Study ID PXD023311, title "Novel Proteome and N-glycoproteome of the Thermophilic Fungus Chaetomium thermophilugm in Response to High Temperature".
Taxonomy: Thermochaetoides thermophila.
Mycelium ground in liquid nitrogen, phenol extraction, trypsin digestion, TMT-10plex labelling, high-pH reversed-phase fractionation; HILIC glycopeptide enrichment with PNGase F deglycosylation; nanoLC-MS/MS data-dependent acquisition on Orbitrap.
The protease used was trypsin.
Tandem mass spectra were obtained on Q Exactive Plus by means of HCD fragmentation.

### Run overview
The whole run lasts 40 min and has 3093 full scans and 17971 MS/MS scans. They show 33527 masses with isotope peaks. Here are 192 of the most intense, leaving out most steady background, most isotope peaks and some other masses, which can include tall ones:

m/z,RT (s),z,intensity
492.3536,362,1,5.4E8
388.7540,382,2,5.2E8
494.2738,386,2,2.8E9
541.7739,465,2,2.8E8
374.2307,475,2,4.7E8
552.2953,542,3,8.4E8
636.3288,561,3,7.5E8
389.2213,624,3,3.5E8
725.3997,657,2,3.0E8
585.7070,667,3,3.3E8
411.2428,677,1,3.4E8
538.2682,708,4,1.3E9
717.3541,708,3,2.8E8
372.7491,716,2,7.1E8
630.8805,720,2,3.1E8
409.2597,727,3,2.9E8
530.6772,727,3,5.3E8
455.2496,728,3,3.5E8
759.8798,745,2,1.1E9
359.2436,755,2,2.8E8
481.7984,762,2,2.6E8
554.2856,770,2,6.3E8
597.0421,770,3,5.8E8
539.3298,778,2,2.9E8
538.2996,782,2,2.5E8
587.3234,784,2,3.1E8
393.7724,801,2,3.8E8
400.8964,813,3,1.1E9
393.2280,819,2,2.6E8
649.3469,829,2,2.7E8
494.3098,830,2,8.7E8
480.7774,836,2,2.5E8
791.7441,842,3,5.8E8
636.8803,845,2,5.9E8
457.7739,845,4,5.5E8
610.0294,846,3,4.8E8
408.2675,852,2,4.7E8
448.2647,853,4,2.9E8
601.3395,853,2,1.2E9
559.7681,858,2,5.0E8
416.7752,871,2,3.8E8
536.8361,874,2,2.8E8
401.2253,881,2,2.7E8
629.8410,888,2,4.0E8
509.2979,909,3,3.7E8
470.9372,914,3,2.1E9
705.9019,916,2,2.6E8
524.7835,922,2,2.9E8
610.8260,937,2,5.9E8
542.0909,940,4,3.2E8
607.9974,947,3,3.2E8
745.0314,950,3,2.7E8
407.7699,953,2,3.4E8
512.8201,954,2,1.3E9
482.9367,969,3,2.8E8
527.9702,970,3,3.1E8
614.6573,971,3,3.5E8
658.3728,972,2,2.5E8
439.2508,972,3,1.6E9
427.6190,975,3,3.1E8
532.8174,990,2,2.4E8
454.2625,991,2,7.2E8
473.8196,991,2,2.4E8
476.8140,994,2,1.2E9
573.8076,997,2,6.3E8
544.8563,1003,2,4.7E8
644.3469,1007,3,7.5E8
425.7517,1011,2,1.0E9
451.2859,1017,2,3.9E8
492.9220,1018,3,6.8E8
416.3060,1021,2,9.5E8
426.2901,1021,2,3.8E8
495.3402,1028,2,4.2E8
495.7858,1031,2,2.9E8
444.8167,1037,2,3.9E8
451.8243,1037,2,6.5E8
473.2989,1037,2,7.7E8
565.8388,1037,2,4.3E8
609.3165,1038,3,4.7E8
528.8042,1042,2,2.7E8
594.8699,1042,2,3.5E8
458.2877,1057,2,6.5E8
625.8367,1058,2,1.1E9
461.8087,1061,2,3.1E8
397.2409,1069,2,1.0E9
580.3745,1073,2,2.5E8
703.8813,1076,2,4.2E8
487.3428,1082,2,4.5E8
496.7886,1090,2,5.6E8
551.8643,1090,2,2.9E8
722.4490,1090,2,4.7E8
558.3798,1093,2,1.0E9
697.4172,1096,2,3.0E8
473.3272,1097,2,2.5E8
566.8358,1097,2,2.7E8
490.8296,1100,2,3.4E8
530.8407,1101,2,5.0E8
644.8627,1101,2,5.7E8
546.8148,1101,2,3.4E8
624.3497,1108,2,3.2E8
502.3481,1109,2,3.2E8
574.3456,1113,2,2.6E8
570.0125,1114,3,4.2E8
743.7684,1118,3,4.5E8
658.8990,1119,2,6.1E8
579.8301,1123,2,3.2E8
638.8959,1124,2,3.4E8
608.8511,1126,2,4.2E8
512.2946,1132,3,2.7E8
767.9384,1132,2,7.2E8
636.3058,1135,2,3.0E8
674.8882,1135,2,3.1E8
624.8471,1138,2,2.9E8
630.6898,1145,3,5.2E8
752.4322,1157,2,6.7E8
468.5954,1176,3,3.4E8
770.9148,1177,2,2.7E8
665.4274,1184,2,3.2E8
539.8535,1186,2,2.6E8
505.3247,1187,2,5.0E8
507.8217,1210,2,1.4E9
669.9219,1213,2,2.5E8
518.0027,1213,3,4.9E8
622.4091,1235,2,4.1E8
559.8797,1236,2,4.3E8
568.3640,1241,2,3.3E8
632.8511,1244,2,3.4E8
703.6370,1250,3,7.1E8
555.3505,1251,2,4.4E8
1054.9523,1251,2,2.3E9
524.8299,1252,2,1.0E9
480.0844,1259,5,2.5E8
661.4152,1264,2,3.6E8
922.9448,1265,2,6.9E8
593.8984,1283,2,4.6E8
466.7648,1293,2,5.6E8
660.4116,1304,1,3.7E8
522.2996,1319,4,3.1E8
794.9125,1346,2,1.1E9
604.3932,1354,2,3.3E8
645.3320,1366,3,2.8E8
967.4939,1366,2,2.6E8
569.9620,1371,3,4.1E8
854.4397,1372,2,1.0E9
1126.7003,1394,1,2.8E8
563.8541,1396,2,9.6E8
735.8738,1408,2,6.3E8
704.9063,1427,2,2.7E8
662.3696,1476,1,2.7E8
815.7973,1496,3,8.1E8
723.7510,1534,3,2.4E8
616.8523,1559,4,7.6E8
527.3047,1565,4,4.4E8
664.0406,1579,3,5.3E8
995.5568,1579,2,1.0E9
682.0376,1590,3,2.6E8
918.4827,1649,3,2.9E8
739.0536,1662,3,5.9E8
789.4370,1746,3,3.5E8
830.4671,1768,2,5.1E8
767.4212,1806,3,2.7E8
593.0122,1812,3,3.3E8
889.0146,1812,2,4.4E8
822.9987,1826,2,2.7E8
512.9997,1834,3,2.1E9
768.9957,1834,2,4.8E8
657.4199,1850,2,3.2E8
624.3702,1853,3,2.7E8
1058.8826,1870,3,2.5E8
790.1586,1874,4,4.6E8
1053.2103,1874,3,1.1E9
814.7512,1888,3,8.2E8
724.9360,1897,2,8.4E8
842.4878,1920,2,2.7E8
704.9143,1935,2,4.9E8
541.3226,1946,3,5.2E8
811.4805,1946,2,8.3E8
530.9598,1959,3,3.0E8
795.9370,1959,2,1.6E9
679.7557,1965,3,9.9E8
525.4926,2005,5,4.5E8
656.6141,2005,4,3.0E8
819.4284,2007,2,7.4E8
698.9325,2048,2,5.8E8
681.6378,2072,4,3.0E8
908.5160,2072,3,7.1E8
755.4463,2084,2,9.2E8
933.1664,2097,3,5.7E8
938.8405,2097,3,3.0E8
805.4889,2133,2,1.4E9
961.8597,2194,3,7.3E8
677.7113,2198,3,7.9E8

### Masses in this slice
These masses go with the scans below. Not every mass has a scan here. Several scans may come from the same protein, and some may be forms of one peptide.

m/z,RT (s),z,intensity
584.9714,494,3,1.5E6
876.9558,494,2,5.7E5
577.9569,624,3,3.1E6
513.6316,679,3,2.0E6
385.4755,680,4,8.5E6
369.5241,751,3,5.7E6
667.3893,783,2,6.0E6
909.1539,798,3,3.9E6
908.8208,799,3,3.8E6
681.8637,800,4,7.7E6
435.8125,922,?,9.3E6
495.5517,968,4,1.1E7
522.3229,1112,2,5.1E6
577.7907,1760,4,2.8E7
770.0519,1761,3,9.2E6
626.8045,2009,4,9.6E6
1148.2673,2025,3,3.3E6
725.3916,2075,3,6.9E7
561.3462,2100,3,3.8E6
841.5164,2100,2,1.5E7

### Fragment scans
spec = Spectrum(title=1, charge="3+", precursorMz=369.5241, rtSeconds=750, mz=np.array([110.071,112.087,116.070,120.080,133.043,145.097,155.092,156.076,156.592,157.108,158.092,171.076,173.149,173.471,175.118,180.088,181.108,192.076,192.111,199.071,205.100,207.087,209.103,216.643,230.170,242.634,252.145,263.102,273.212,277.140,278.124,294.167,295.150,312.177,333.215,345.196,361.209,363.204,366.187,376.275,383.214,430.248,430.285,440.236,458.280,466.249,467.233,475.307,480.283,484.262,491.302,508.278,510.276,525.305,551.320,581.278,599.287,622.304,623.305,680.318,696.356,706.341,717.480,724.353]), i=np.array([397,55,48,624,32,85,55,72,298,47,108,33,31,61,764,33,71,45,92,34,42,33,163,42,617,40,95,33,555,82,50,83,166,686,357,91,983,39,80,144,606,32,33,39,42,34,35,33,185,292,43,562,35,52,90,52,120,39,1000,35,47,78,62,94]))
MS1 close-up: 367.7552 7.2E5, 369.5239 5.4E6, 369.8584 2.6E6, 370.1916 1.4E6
Ions assigned:
imm H	110.071
imm R-NH3	112.087
imm F	120.080
y2 2+	156.592
y1-H2O	157.108
y1-NH3	158.092
y1	175.118
internal-AH-CO	181.108
y3 2+	192.111
internal-AH	209.103
tag ion	230.170
y4 2+	242.634
internal-FD	263.102
y2-H2O	294.167
y2-NH3	295.150
y2	312.177
a1	333.215
b1	361.209
y3-NH3	366.187
y3	383.214
y4-H2O	466.249
y4-NH3	467.233
a2	480.283
y4	484.262
b2	508.278
y5-H2O	581.278
y5	599.287
b3	623.305
a4	696.356
b4-H2O	706.341
b4	724.353
Shortlist:
#1 (+229.16)-MFDTAHR - 0.99

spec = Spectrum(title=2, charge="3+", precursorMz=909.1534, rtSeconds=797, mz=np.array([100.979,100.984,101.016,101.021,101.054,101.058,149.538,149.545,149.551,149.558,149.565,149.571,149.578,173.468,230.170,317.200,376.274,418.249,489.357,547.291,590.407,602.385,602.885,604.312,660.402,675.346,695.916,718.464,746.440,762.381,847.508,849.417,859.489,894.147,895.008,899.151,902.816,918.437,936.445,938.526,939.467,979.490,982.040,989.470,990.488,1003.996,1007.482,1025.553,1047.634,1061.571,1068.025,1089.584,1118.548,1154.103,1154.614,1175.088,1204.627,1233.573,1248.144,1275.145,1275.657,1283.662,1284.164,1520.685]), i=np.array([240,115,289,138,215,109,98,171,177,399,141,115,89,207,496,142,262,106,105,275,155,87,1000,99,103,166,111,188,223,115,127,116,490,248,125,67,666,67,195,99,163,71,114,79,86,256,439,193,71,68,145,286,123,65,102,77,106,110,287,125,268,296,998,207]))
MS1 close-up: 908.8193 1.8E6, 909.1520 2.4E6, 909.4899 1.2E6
Ions assigned:
tag ion	230.170
b1	317.200
y1	376.274
b2	418.249
y2	489.357
b3	547.291
y3	590.407
y6 2+	602.885
b4	604.312
y7 2+	660.402
b5	675.346
y8 2+	695.916
y4	718.464
y9 2+	746.440
b6	762.381
y5	847.508
b7	849.417
y11 2+	859.489
y12 2+	895.008
p-H2O 3+	902.816
b8-H2O	918.437
b8	936.445
y13 2+	938.526
b15 2+	939.467
a9	979.490
y14 2+	982.040
b9-H2O	989.470
b16 2+	1003.996
b9	1007.482
y15 2+	1025.553
b17 2+	1068.025
y17 2+	1089.584
b18 2+	1118.548
y18 2+	1154.103
y18 2+ isotope	1154.614
b19 2+	1175.088
y19 2+	1204.627
b11	1233.573
b14	1520.685
Shortlist:
#1 (+229.16)-STEGASSSAPETADK(+229.16)EQTLK(+229.16) with an M+1 precursor - 0.99

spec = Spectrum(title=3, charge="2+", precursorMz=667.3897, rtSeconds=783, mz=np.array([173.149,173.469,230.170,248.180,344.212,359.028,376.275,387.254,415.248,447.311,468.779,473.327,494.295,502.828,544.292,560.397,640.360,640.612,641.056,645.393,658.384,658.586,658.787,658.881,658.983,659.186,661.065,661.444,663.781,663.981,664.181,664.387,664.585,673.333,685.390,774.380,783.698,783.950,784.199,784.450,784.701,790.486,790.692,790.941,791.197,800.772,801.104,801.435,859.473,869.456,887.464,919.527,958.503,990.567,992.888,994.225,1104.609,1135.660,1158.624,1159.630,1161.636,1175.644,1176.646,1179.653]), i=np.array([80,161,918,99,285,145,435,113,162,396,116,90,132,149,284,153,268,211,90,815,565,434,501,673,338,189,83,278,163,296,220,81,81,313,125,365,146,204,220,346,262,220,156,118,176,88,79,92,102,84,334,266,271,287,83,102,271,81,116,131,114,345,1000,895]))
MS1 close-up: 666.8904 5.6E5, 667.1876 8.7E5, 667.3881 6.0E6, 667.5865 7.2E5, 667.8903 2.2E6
Ions assigned:
tag ion	230.170
b1	344.212
y1	376.275
a2	387.254
b2	415.248
y2	447.311
b3	544.292
y3	560.397
p-H2O 2+	658.384
p-NH3 2+	658.881
y4	661.444
b4	673.333
b5	774.380
y5	790.486
a6	859.473
b6-H2O	869.456
b6	887.464
y6	919.527
b7	958.503
y7	990.567
Shortlist:
#1 (+229.16)-NAEETIAK(+229.16) - 0.99

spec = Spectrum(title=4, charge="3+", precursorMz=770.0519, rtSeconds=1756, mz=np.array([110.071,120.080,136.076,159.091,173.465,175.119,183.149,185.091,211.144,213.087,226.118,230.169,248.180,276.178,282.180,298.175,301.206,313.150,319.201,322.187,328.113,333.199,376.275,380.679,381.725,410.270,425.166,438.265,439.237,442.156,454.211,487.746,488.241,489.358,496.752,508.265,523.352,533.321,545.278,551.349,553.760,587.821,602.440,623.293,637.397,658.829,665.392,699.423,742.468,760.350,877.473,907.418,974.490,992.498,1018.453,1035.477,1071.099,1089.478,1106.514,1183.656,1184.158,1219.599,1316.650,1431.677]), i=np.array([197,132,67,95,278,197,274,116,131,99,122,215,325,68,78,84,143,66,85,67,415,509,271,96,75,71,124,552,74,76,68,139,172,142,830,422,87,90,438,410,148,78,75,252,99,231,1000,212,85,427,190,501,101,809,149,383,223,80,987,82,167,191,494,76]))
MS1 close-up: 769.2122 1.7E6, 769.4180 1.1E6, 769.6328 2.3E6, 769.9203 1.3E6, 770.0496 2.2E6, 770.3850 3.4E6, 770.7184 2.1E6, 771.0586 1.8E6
Ions assigned:
imm H	110.071
imm F	120.080
imm W	159.091
y1	175.119
internal-PI-CO	183.149
internal-PD-CO	185.091
internal-PI	211.144
internal-PD	213.087
tag ion	230.169
b3 2+	276.178
internal-PIA	282.180
b1	301.206
y2	322.187
internal-PDD	328.113
b4 2+	333.199
y5 2+	380.679
b5 2+	381.725
a2	410.270
internal-PDDP	425.166
b2	438.265
b6 2+	439.237
internal-NPDD	442.156
y6 2+	454.211
b7-H2O 2+	487.746
b7-NH3 2+	488.241
b7 2+	496.752
y3	508.265
a3	523.352
b8 2+	545.278
b3	551.349
y8 2+	553.760
y4	623.293
a4	637.397
y10 2+	658.829
b4	665.392
y5	760.350
b6	877.473
y6	907.418
b7-H2O	974.490
b7	992.498
y7-NH3	1018.453
y7	1035.477
y8-NH3	1089.478
y8	1106.514
y9	1219.599
y10	1316.650
y11	1431.677
Shortlist:
#1 (+229.16)-AHLNPDDPIAQFHDWFR - 0.99

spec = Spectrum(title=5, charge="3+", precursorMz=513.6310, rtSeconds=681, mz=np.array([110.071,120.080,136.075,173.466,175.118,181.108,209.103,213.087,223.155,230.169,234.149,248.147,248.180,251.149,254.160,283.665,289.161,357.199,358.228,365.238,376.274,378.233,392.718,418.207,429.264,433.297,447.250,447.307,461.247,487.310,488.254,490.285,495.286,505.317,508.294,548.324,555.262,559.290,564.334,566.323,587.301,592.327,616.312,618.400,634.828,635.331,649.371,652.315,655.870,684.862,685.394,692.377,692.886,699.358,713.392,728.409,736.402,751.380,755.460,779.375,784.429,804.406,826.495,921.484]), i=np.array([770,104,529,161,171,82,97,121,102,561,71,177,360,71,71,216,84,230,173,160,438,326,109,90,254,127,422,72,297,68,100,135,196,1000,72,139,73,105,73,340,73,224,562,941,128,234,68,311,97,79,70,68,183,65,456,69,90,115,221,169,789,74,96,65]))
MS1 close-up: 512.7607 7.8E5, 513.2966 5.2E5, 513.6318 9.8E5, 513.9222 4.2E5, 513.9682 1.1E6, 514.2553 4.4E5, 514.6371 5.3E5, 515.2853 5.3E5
Ions assigned:
imm H	110.071
imm F	120.080
internal-HA-CO	181.108
internal-HA	209.103
internal-HI-CO	223.155
tag ion	230.169
b2 2+	248.147
internal-HI	251.149
b3 2+	283.665
b4 2+	357.199
b1	358.228
y1	376.274
y4 2+	378.233
b5 2+	392.718
b6 2+	461.247
y2-H2O	487.310
b2	495.286
y2	505.317
b3	566.323
y3	618.400
a4	685.394
b4	713.392
y4	755.460
b5	784.429
y5	826.495
b6	921.484
Shortlist:
#1 (+229.16)-QHAFAHIEK(+229.16) - 0.99

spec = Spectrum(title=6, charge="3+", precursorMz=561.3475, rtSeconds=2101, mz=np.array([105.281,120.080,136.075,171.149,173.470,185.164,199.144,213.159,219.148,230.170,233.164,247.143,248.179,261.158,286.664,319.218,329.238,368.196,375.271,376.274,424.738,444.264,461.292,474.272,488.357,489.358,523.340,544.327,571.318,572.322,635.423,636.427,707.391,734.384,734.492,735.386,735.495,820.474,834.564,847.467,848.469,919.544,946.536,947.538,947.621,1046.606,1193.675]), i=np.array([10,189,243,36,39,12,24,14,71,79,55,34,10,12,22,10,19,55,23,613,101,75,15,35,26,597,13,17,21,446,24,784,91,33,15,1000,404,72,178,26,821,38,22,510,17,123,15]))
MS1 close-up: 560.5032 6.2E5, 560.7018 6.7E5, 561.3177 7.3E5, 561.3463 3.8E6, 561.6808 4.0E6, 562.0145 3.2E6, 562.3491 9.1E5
Ions assigned:
imm F	120.080
imm Y	136.075
internal-VV-CO	171.149
internal-LV-CO	185.164
internal-VV	199.144
internal-LV	213.159
internal-VF-CO	219.148
tag ion	230.170
internal-FL-CO	233.164
internal-VF	247.143
internal-FL	261.158
b1	329.238
y1	376.274
b2	444.264
y2	489.358
a3	544.327
b3	572.322
y3	636.427
a4	707.391
b4	735.386
y4	735.495
a5	820.474
y5	834.564
b5	848.469
a6	919.544
b6	947.538
b7	1046.606
b8	1193.675
Shortlist:
#1 (+229.16)-VDQYLVVFLK(+229.16) - 0.99

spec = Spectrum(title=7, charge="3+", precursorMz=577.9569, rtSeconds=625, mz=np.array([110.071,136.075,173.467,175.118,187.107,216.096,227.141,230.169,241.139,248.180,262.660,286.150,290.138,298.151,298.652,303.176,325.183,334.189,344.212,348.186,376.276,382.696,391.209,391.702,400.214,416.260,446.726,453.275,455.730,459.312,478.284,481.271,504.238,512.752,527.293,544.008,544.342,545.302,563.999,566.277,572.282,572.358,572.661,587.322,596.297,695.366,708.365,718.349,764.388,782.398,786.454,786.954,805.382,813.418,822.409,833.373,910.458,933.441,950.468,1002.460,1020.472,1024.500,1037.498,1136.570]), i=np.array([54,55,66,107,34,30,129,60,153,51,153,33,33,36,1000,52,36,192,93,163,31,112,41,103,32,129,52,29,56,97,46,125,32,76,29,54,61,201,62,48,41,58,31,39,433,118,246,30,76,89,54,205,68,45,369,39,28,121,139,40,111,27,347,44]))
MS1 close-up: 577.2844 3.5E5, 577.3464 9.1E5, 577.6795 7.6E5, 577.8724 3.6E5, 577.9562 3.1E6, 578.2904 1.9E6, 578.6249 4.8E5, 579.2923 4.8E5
Ions assigned:
imm H	110.071
imm Y	136.075
y1	175.118
internal-VS	187.107
internal-SQ	216.096
tag ion	230.169
b2 2+	241.139
y2-NH3	286.150
b3-NH3 2+	290.138
b3 2+	298.652
y2	303.176
b1	344.212
b4 2+	348.186
b5-H2O 2+	382.696
b5 2+	391.702
y3	416.260
b6-H2O 2+	446.726
a2	453.275
b6 2+	455.730
b2	481.271
b7-NH3 2+	504.238
b7 2+	512.752
y4-H2O	527.293
y4	545.302
p-NH3 3+	572.282
b3	596.297
b4	695.366
y5	708.365
b5-H2O	764.388
b5	782.398
y6-NH3	805.382
y6	822.409
b6	910.458
y7-NH3	933.441
y7	950.468
y8-NH3	1020.472
b7	1024.500
y8	1037.498
y9	1136.570
Shortlist:
#1 (+229.16)-NHDVSQNYELQR - 0.99

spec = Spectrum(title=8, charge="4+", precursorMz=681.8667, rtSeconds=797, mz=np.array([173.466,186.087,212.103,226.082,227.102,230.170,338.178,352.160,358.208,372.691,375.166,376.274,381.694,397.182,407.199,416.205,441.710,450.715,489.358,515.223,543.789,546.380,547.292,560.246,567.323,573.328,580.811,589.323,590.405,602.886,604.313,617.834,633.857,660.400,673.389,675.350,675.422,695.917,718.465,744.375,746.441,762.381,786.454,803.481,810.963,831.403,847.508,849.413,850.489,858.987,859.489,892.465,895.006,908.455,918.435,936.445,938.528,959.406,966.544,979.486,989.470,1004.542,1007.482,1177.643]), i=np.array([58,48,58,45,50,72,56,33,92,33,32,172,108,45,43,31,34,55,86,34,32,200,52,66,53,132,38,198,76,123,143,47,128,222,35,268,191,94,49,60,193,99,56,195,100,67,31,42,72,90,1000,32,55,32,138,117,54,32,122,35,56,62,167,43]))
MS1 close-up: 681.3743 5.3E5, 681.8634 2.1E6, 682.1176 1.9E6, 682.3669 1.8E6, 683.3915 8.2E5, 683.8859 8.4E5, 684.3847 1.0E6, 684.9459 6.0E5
Ions assigned:
internal-PE	227.102
tag ion	230.170
y1	376.274
y2	489.358
b3	547.292
y11 3+	573.328
y3	590.405
y6 2+	602.886
b4	604.313
y7 2+	660.400
b5	675.350
y8 2+	695.917
y4	718.465
b6-H2O	744.375
y9 2+	746.441
b6	762.381
y10 2+	810.963
b7-H2O	831.403
y5	847.508
b7	849.413
y11-H2O 2+	850.489
y11 2+	859.489
y12 2+	895.006
a8	908.455
b8-H2O	918.435
b8	936.445
y13 2+	938.528
a9	979.486
b9-H2O	989.470
b9	1007.482
Shortlist:
#1 (+229.16)-STEGASSSAPETADK(+229.16)EQTLK(+229.16) - 0.99

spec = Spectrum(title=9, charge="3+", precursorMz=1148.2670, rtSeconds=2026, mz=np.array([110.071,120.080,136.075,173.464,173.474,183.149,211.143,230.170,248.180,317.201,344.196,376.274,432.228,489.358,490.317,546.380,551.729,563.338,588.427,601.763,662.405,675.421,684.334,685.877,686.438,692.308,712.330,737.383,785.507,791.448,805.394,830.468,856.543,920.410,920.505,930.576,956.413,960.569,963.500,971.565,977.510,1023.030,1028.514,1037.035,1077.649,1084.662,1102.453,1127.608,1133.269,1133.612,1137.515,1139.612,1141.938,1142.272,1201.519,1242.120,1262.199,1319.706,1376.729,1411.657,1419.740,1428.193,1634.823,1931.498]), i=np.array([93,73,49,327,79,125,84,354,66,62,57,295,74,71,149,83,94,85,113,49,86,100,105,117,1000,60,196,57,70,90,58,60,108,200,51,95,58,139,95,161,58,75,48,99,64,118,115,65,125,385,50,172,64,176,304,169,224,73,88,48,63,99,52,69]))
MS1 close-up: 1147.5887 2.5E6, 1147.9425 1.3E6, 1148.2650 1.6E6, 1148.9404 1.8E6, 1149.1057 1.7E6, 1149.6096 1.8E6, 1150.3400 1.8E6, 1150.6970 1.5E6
Ions assigned: none
Shortlist: no confident match

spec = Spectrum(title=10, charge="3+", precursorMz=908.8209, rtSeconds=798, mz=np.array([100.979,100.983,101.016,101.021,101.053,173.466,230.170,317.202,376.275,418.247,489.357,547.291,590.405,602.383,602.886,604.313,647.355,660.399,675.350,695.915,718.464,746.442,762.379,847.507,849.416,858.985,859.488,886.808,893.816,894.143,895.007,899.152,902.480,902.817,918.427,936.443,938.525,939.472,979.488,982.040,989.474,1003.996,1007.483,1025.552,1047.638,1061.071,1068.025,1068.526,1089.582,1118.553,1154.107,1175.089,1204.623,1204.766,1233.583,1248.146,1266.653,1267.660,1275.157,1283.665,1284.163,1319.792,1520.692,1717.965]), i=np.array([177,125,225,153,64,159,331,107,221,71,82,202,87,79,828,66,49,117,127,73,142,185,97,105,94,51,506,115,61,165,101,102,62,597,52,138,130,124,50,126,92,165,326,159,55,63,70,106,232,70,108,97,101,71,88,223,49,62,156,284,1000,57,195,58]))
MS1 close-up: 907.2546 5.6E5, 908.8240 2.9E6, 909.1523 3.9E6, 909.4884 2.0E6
The same neutral mass as scan 8, in a different charge state and at about the same time. Shared peaks include scan 8's y5, y6 2+, y7 2+, y8 2+, y9 2+, y11 2+, y12 2+ and y13 2+.
Ions assigned:
tag ion	230.170
b1	317.202
y1	376.275
b2	418.247
y2	489.357
b3	547.291
y3	590.405
y6 2+	602.886
b4	604.313
a5	647.355
y7 2+	660.399
b5	675.350
y8 2+	695.915
y4	718.464
y9 2+	746.442
b6	762.379
y5	847.507
b7	849.416
y11 2+	859.488
y12 2+	895.007
p-H2O 3+	902.817
b8-H2O	918.427
b8	936.443
y13 2+	938.525
b15 2+	939.472
a9	979.488
y14 2+	982.040
b9-H2O	989.474
b16 2+	1003.996
b9	1007.483
y15 2+	1025.552
y16 2+	1061.071
b17 2+	1068.025
b17 2+ isotope	1068.526
y17 2+	1089.582
b18 2+	1118.553
y18 2+	1154.107
b19 2+	1175.089
y19 2+	1204.623
y6	1204.766
b11	1233.583
y7	1319.792
b14	1520.692
y11	1717.965
Shortlist:
#1 (+229.16)-STEGASSSAPETADK(+229.16)EQTLK(+229.16) - 0.99

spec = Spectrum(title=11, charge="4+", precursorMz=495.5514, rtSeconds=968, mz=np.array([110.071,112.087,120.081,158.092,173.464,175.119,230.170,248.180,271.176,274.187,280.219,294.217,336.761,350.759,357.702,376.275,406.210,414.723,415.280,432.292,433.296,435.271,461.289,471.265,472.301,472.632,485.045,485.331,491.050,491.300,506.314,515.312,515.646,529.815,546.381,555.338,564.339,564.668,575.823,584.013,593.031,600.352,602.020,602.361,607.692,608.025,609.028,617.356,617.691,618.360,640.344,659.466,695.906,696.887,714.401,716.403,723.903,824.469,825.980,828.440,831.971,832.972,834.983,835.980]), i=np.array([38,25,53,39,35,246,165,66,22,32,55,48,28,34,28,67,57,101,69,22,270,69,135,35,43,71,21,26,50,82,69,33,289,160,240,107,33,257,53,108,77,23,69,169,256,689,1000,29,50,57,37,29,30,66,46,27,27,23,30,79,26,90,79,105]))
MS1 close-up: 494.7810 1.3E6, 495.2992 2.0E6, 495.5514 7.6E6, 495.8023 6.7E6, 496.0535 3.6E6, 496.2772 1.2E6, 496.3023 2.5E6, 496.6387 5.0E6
Ions assigned:
imm R-NH3	112.087
imm F	120.081
y1-NH3	158.092
y1	175.119
tag ion	230.170
y2-NH3	271.176
b1 2+	294.217
b2 2+	350.759
b3 2+	415.280
y3	435.271
y5 2+	461.289
b4 2+	472.301
b6 3+	472.632
p-H2O 4+	491.050
p-NH3 4+	491.300
b7 3+	515.646
b5 2+	529.815
b8 3+	564.668
y7 2+	575.823
b9 3+	602.361
y8 2+	640.344
y9 2+	696.887
Shortlist:
#1 (+229.16)-K(+229.16)IENDK(+229.16)EFLR - 0.99

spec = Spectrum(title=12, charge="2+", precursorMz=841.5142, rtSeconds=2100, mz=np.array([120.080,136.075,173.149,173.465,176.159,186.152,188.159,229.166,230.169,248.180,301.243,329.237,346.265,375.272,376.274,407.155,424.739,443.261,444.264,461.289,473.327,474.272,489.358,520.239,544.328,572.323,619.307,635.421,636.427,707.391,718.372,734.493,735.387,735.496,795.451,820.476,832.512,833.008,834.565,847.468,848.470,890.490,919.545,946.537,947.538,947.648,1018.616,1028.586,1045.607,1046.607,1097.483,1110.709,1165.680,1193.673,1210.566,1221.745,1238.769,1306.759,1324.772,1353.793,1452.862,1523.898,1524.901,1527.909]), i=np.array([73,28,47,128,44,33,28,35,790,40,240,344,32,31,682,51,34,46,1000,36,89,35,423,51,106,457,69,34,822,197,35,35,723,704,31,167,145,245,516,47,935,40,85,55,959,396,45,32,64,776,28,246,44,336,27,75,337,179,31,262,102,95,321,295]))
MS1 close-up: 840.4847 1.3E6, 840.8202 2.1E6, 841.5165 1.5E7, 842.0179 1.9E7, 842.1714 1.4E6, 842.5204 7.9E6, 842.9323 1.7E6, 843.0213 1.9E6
The same neutral mass as scan 6, at another charge and at about the same time. Shared peaks include that scan's b6, b7, b8, y1, y2, y3, y4 and y5.
Ions assigned:
imm F	120.080
imm Y	136.075
tag ion	230.169
a1	301.243
b1	329.237
y1	376.274
internal-DQY	407.155
b2	444.264
y2	489.358
internal-DQYL	520.239
a3	544.328
b3	572.323
y3	636.427
a4	707.391
b4	735.387
y4	735.496
a5	820.476
p-H2O 2+	832.512
p-NH3 2+	833.008
y5	834.565
b5	848.470
a6	919.545
b6	947.538
y6	947.648
a7	1018.616
b7-H2O	1028.586
b7	1046.607
y7	1110.709
a8	1165.680
b8	1193.673
y8-NH3	1221.745
y8	1238.769
b9	1306.759
y9	1353.793
Shortlist:
#1 (+229.16)-VDQYLVVFLK(+229.16) - 0.99

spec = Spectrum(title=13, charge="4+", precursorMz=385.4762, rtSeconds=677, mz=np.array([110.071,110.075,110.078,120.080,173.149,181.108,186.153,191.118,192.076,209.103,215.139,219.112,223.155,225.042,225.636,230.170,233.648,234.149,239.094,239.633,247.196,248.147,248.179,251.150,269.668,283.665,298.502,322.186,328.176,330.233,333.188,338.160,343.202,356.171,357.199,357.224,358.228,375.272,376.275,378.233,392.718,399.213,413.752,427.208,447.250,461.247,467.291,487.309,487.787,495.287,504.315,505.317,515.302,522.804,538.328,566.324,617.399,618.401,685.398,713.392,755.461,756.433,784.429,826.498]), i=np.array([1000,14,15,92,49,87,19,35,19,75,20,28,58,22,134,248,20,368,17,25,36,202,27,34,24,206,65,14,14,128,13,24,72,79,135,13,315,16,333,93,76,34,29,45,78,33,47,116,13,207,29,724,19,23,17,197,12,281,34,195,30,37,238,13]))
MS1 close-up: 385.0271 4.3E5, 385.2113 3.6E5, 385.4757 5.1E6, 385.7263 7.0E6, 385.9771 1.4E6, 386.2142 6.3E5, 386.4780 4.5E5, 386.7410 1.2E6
Same neutral mass as scan 5, in a different charge state and at about the same time. Recurring here: that scan's b5 2+, b6 2+, y1, y2, y3, y4, y4 2+ and y5.
Ions assigned:
imm H	110.071
imm F	120.080
internal-HA-CO	181.108
internal-AF-CO	191.118
internal-HA	209.103
internal-AF	219.112
internal-HI-CO	223.155
tag ion	230.170
b2-NH3 2+	239.633
b2 2+	248.147
internal-HI	251.150
b3 2+	283.665
internal-AHI	322.186
a1	330.233
internal-HAF	356.171
b4 2+	357.199
b1	358.228
y1	376.275
y4 2+	378.233
b5 2+	392.718
y5 2+	413.752
internal-HAFA	427.208
b6 2+	461.247
a2	467.291
y2-H2O	487.309
b2	495.287
y2	505.317
y7 2+	522.804
a3	538.328
b3	566.324
y3	618.401
a4	685.398
b4	713.392
y4	755.461
a5	756.433
b5	784.429
y5	826.498
Shortlist:
#1 (+229.16)-QHAFAHIEK(+229.16) - 0.99

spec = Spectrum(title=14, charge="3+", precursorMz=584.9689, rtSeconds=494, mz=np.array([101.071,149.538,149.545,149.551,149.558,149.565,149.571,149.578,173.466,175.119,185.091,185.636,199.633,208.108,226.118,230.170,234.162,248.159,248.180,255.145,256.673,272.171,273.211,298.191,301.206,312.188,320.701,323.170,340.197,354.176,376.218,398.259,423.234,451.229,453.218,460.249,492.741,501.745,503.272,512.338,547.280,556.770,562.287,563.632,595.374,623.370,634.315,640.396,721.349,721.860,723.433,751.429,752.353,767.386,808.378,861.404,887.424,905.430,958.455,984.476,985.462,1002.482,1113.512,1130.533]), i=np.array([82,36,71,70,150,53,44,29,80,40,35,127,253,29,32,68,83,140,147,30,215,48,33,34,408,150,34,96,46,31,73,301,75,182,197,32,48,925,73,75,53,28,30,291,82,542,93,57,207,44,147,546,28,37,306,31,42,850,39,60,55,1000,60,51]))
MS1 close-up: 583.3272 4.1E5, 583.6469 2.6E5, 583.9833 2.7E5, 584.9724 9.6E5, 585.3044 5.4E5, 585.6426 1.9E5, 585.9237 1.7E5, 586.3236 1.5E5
Ions assigned:
imm Q	101.071
y1	175.119
internal-PS	185.091
internal-PQ	226.118
tag ion	230.170
y2-NH3	255.145
y2	272.171
a1	273.211
b1	301.206
internal-PPQ	323.170
internal-PQQ	354.176
b2	398.259
internal-PPQQ	451.229
y9 2+	453.218
y4	460.249
y10-H2O 2+	492.741
y10 2+	501.745
y5	547.280
y11-H2O 2+	556.770
a4	595.374
b4	623.370
y6	634.315
y7	721.349
a5	723.433
b5	751.429
y8	808.378
y9-H2O	887.424
y9	905.430
y10-H2O	984.476
y10-NH3	985.462
y10	1002.482
y11-NH3	1113.512
y11	1130.533
Shortlist:
#1 (+229.16)-APPQQPPSSSSSTPR - 0.90

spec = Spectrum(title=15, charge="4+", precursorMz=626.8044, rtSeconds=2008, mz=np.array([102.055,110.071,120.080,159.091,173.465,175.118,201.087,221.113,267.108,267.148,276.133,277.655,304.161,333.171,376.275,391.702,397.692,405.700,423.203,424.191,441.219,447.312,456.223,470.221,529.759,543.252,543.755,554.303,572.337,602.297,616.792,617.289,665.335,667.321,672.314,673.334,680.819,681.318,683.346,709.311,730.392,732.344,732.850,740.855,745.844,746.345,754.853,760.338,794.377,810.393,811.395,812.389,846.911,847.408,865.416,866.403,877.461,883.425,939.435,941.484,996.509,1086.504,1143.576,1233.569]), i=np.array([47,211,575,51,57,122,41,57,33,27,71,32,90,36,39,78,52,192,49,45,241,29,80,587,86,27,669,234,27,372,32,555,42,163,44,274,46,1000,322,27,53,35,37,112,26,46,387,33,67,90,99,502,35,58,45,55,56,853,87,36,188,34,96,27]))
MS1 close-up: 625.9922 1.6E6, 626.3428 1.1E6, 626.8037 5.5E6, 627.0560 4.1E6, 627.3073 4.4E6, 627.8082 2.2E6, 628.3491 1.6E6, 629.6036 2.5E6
Ions assigned:
imm E	102.055
imm H	110.071
imm F	120.080
y1	175.118
internal-AE	201.087
y3 2+	221.113
internal-HE	267.108
internal-FQ	276.133
y4 2+	277.655
y2	304.161
y5-H2O 2+	333.171
y6-H2O 2+	397.692
b5 2+	405.700
internal-FFQ	423.203
y3-NH3	424.191
y3	441.219
b6 2+	470.221
b7 2+	543.755
y4	554.303
b3	602.297
b8 2+	617.289
y5-H2O	665.335
b9-H2O 2+	672.314
b4	673.334
b9 2+	681.318
y5	683.346
b10-H2O 2+	745.844
b10-NH3 2+	746.345
b10 2+	754.853
y6-H2O	794.377
b5	810.393
b11 2+	811.395
y6	812.389
b12 2+	846.911
b12 2+ isotope	847.408
y7-H2O	865.416
y7-NH3	866.403
y7	883.425
b6	939.435
y8	996.509
b7	1086.504
y9	1143.576
b8	1233.569
Shortlist:
#1 (+229.16)-EQDAHEFFQFLAEELHER - 0.99

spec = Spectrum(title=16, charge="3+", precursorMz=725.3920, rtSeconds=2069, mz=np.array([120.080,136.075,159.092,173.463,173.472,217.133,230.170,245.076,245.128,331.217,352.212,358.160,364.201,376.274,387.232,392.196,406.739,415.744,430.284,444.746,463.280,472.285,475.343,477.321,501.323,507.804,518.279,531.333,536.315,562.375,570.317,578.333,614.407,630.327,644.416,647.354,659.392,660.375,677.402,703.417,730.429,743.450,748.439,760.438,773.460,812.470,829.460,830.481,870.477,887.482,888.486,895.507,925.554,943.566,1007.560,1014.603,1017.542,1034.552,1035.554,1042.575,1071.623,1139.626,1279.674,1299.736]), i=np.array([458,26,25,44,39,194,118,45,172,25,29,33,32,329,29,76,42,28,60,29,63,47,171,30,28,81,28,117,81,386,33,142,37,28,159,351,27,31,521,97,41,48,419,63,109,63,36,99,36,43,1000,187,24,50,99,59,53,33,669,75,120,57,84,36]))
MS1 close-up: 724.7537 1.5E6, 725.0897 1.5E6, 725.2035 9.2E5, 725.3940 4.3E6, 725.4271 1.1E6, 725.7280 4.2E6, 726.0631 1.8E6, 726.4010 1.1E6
Ions assigned:
imm F	120.080
internal-FP-CO	217.133
tag ion	230.170
internal-ED	245.076
internal-FP	245.128
b1	331.217
internal-LED	358.160
y1	376.274
internal-FPF	392.196
b2	430.284
y2	475.343
b3	531.333
y3	562.375
y8 2+	570.317
b4	644.416
y4-H2O	659.392
y4-NH3	660.375
y4	677.402
y5-H2O	730.429
y5	748.439
b5	773.460
b6-H2O	870.477
b6	888.486
y6	895.507
a7	1007.560
b7-H2O	1017.542
b7	1035.554
y7	1042.575
y8	1139.626
b9	1279.674
Shortlist:
#1 (+229.16)-TVTLEDFPFFAN(+0.98)SVK(+229.16) - 0.90

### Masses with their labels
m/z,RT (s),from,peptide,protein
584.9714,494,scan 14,(+229.16)-APPQQPPSSSSSTPR,Cytochrome oxidase c assembly-domain-containing protein (G0S990)
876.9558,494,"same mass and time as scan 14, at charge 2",(+229.16)-APPQQPPSSSSSTPR,Cytochrome oxidase c assembly-domain-containing protein (G0S990)
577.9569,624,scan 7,(+229.16)-NHDVSQNYELQR,Ubiquitin carboxyl-terminal hydrolase-like protein (G0SB37)
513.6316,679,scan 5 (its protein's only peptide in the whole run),(+229.16)-QHAFAHIEK(+229.16),Elongation factor 3 (G0S468) (rests on one peptide)
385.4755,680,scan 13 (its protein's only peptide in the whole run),(+229.16)-QHAFAHIEK(+229.16),Elongation factor 3 (G0S468) (rests on one peptide)
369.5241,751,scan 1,(+229.16)-MFDTAHR,Cytochrome oxidase c assembly-domain-containing protein (G0S990)
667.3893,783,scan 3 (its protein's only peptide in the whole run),(+229.16)-NAEETIAK(+229.16),Spt20-like SEP domain-containing protein (G0RYM2) (rests on one peptide)
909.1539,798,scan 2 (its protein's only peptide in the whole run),(+229.16)-STEGASSSAPETADK(+229.16)EQTLK(+229.16) with an M+1 precursor,Uncharacterized protein (G0RYP3) (rests on one peptide)
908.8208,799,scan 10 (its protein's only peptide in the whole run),(+229.16)-STEGASSSAPETADK(+229.16)EQTLK(+229.16),Uncharacterized protein (G0RYP3) (rests on one peptide)
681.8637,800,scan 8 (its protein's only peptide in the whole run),(+229.16)-STEGASSSAPETADK(+229.16)EQTLK(+229.16),Uncharacterized protein (G0RYP3) (rests on one peptide)
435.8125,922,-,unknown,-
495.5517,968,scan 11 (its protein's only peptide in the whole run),(+229.16)-K(+229.16)IENDK(+229.16)EFLR,Early meiotic induction protein 1 (G0RYP7) (rests on one peptide)
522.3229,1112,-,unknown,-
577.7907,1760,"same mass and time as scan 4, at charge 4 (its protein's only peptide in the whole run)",(+229.16)-AHLNPDDPIAQFHDWFR,pyridoxal 5'-phosphate synthase (G0S578) (rests on one peptide)
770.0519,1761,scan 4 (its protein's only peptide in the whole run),(+229.16)-AHLNPDDPIAQFHDWFR,pyridoxal 5'-phosphate synthase (G0S578) (rests on one peptide)
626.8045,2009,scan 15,(+229.16)-EQDAHEFFQFLAEELHER,Ubiquitin carboxyl-terminal hydrolase-like protein (G0SB37)
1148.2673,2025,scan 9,unknown,-
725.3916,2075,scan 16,(+229.16)-TVTLEDFPFFAN(+0.98)SVK(+229.16),Autophagy-related protein 3 (G0S107)
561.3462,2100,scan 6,(+229.16)-VDQYLVVFLK(+229.16),Autophagy-related protein 3 (G0S107)
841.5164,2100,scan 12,(+229.16)-VDQYLVVFLK(+229.16),Autophagy-related protein 3 (G0S107)

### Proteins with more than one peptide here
- Scans 1 and 14: 2 peptides of Cytochrome oxidase c assembly-domain-containing protein (CTHT_0044980, G0S990, Chaetomium thermophilum). These scans cover residues 2-16 and 108-114 of its 360 residues.
- Scans 6, 12 and 16: 2 peptides of Autophagy-related protein 3 (CTHT_0011910, G0S107, Chaetomium thermophilum). These scans cover residues 218-232 and 313-322 of its 339 residues.
- Scans 7 and 15: 2 peptides of Ubiquitin carboxyl-terminal hydrolase-like protein (CTHT_0048760, G0SB37, Chaetomium thermophilum). These scans cover residues 272-289 and 442-453 of its 516 residues.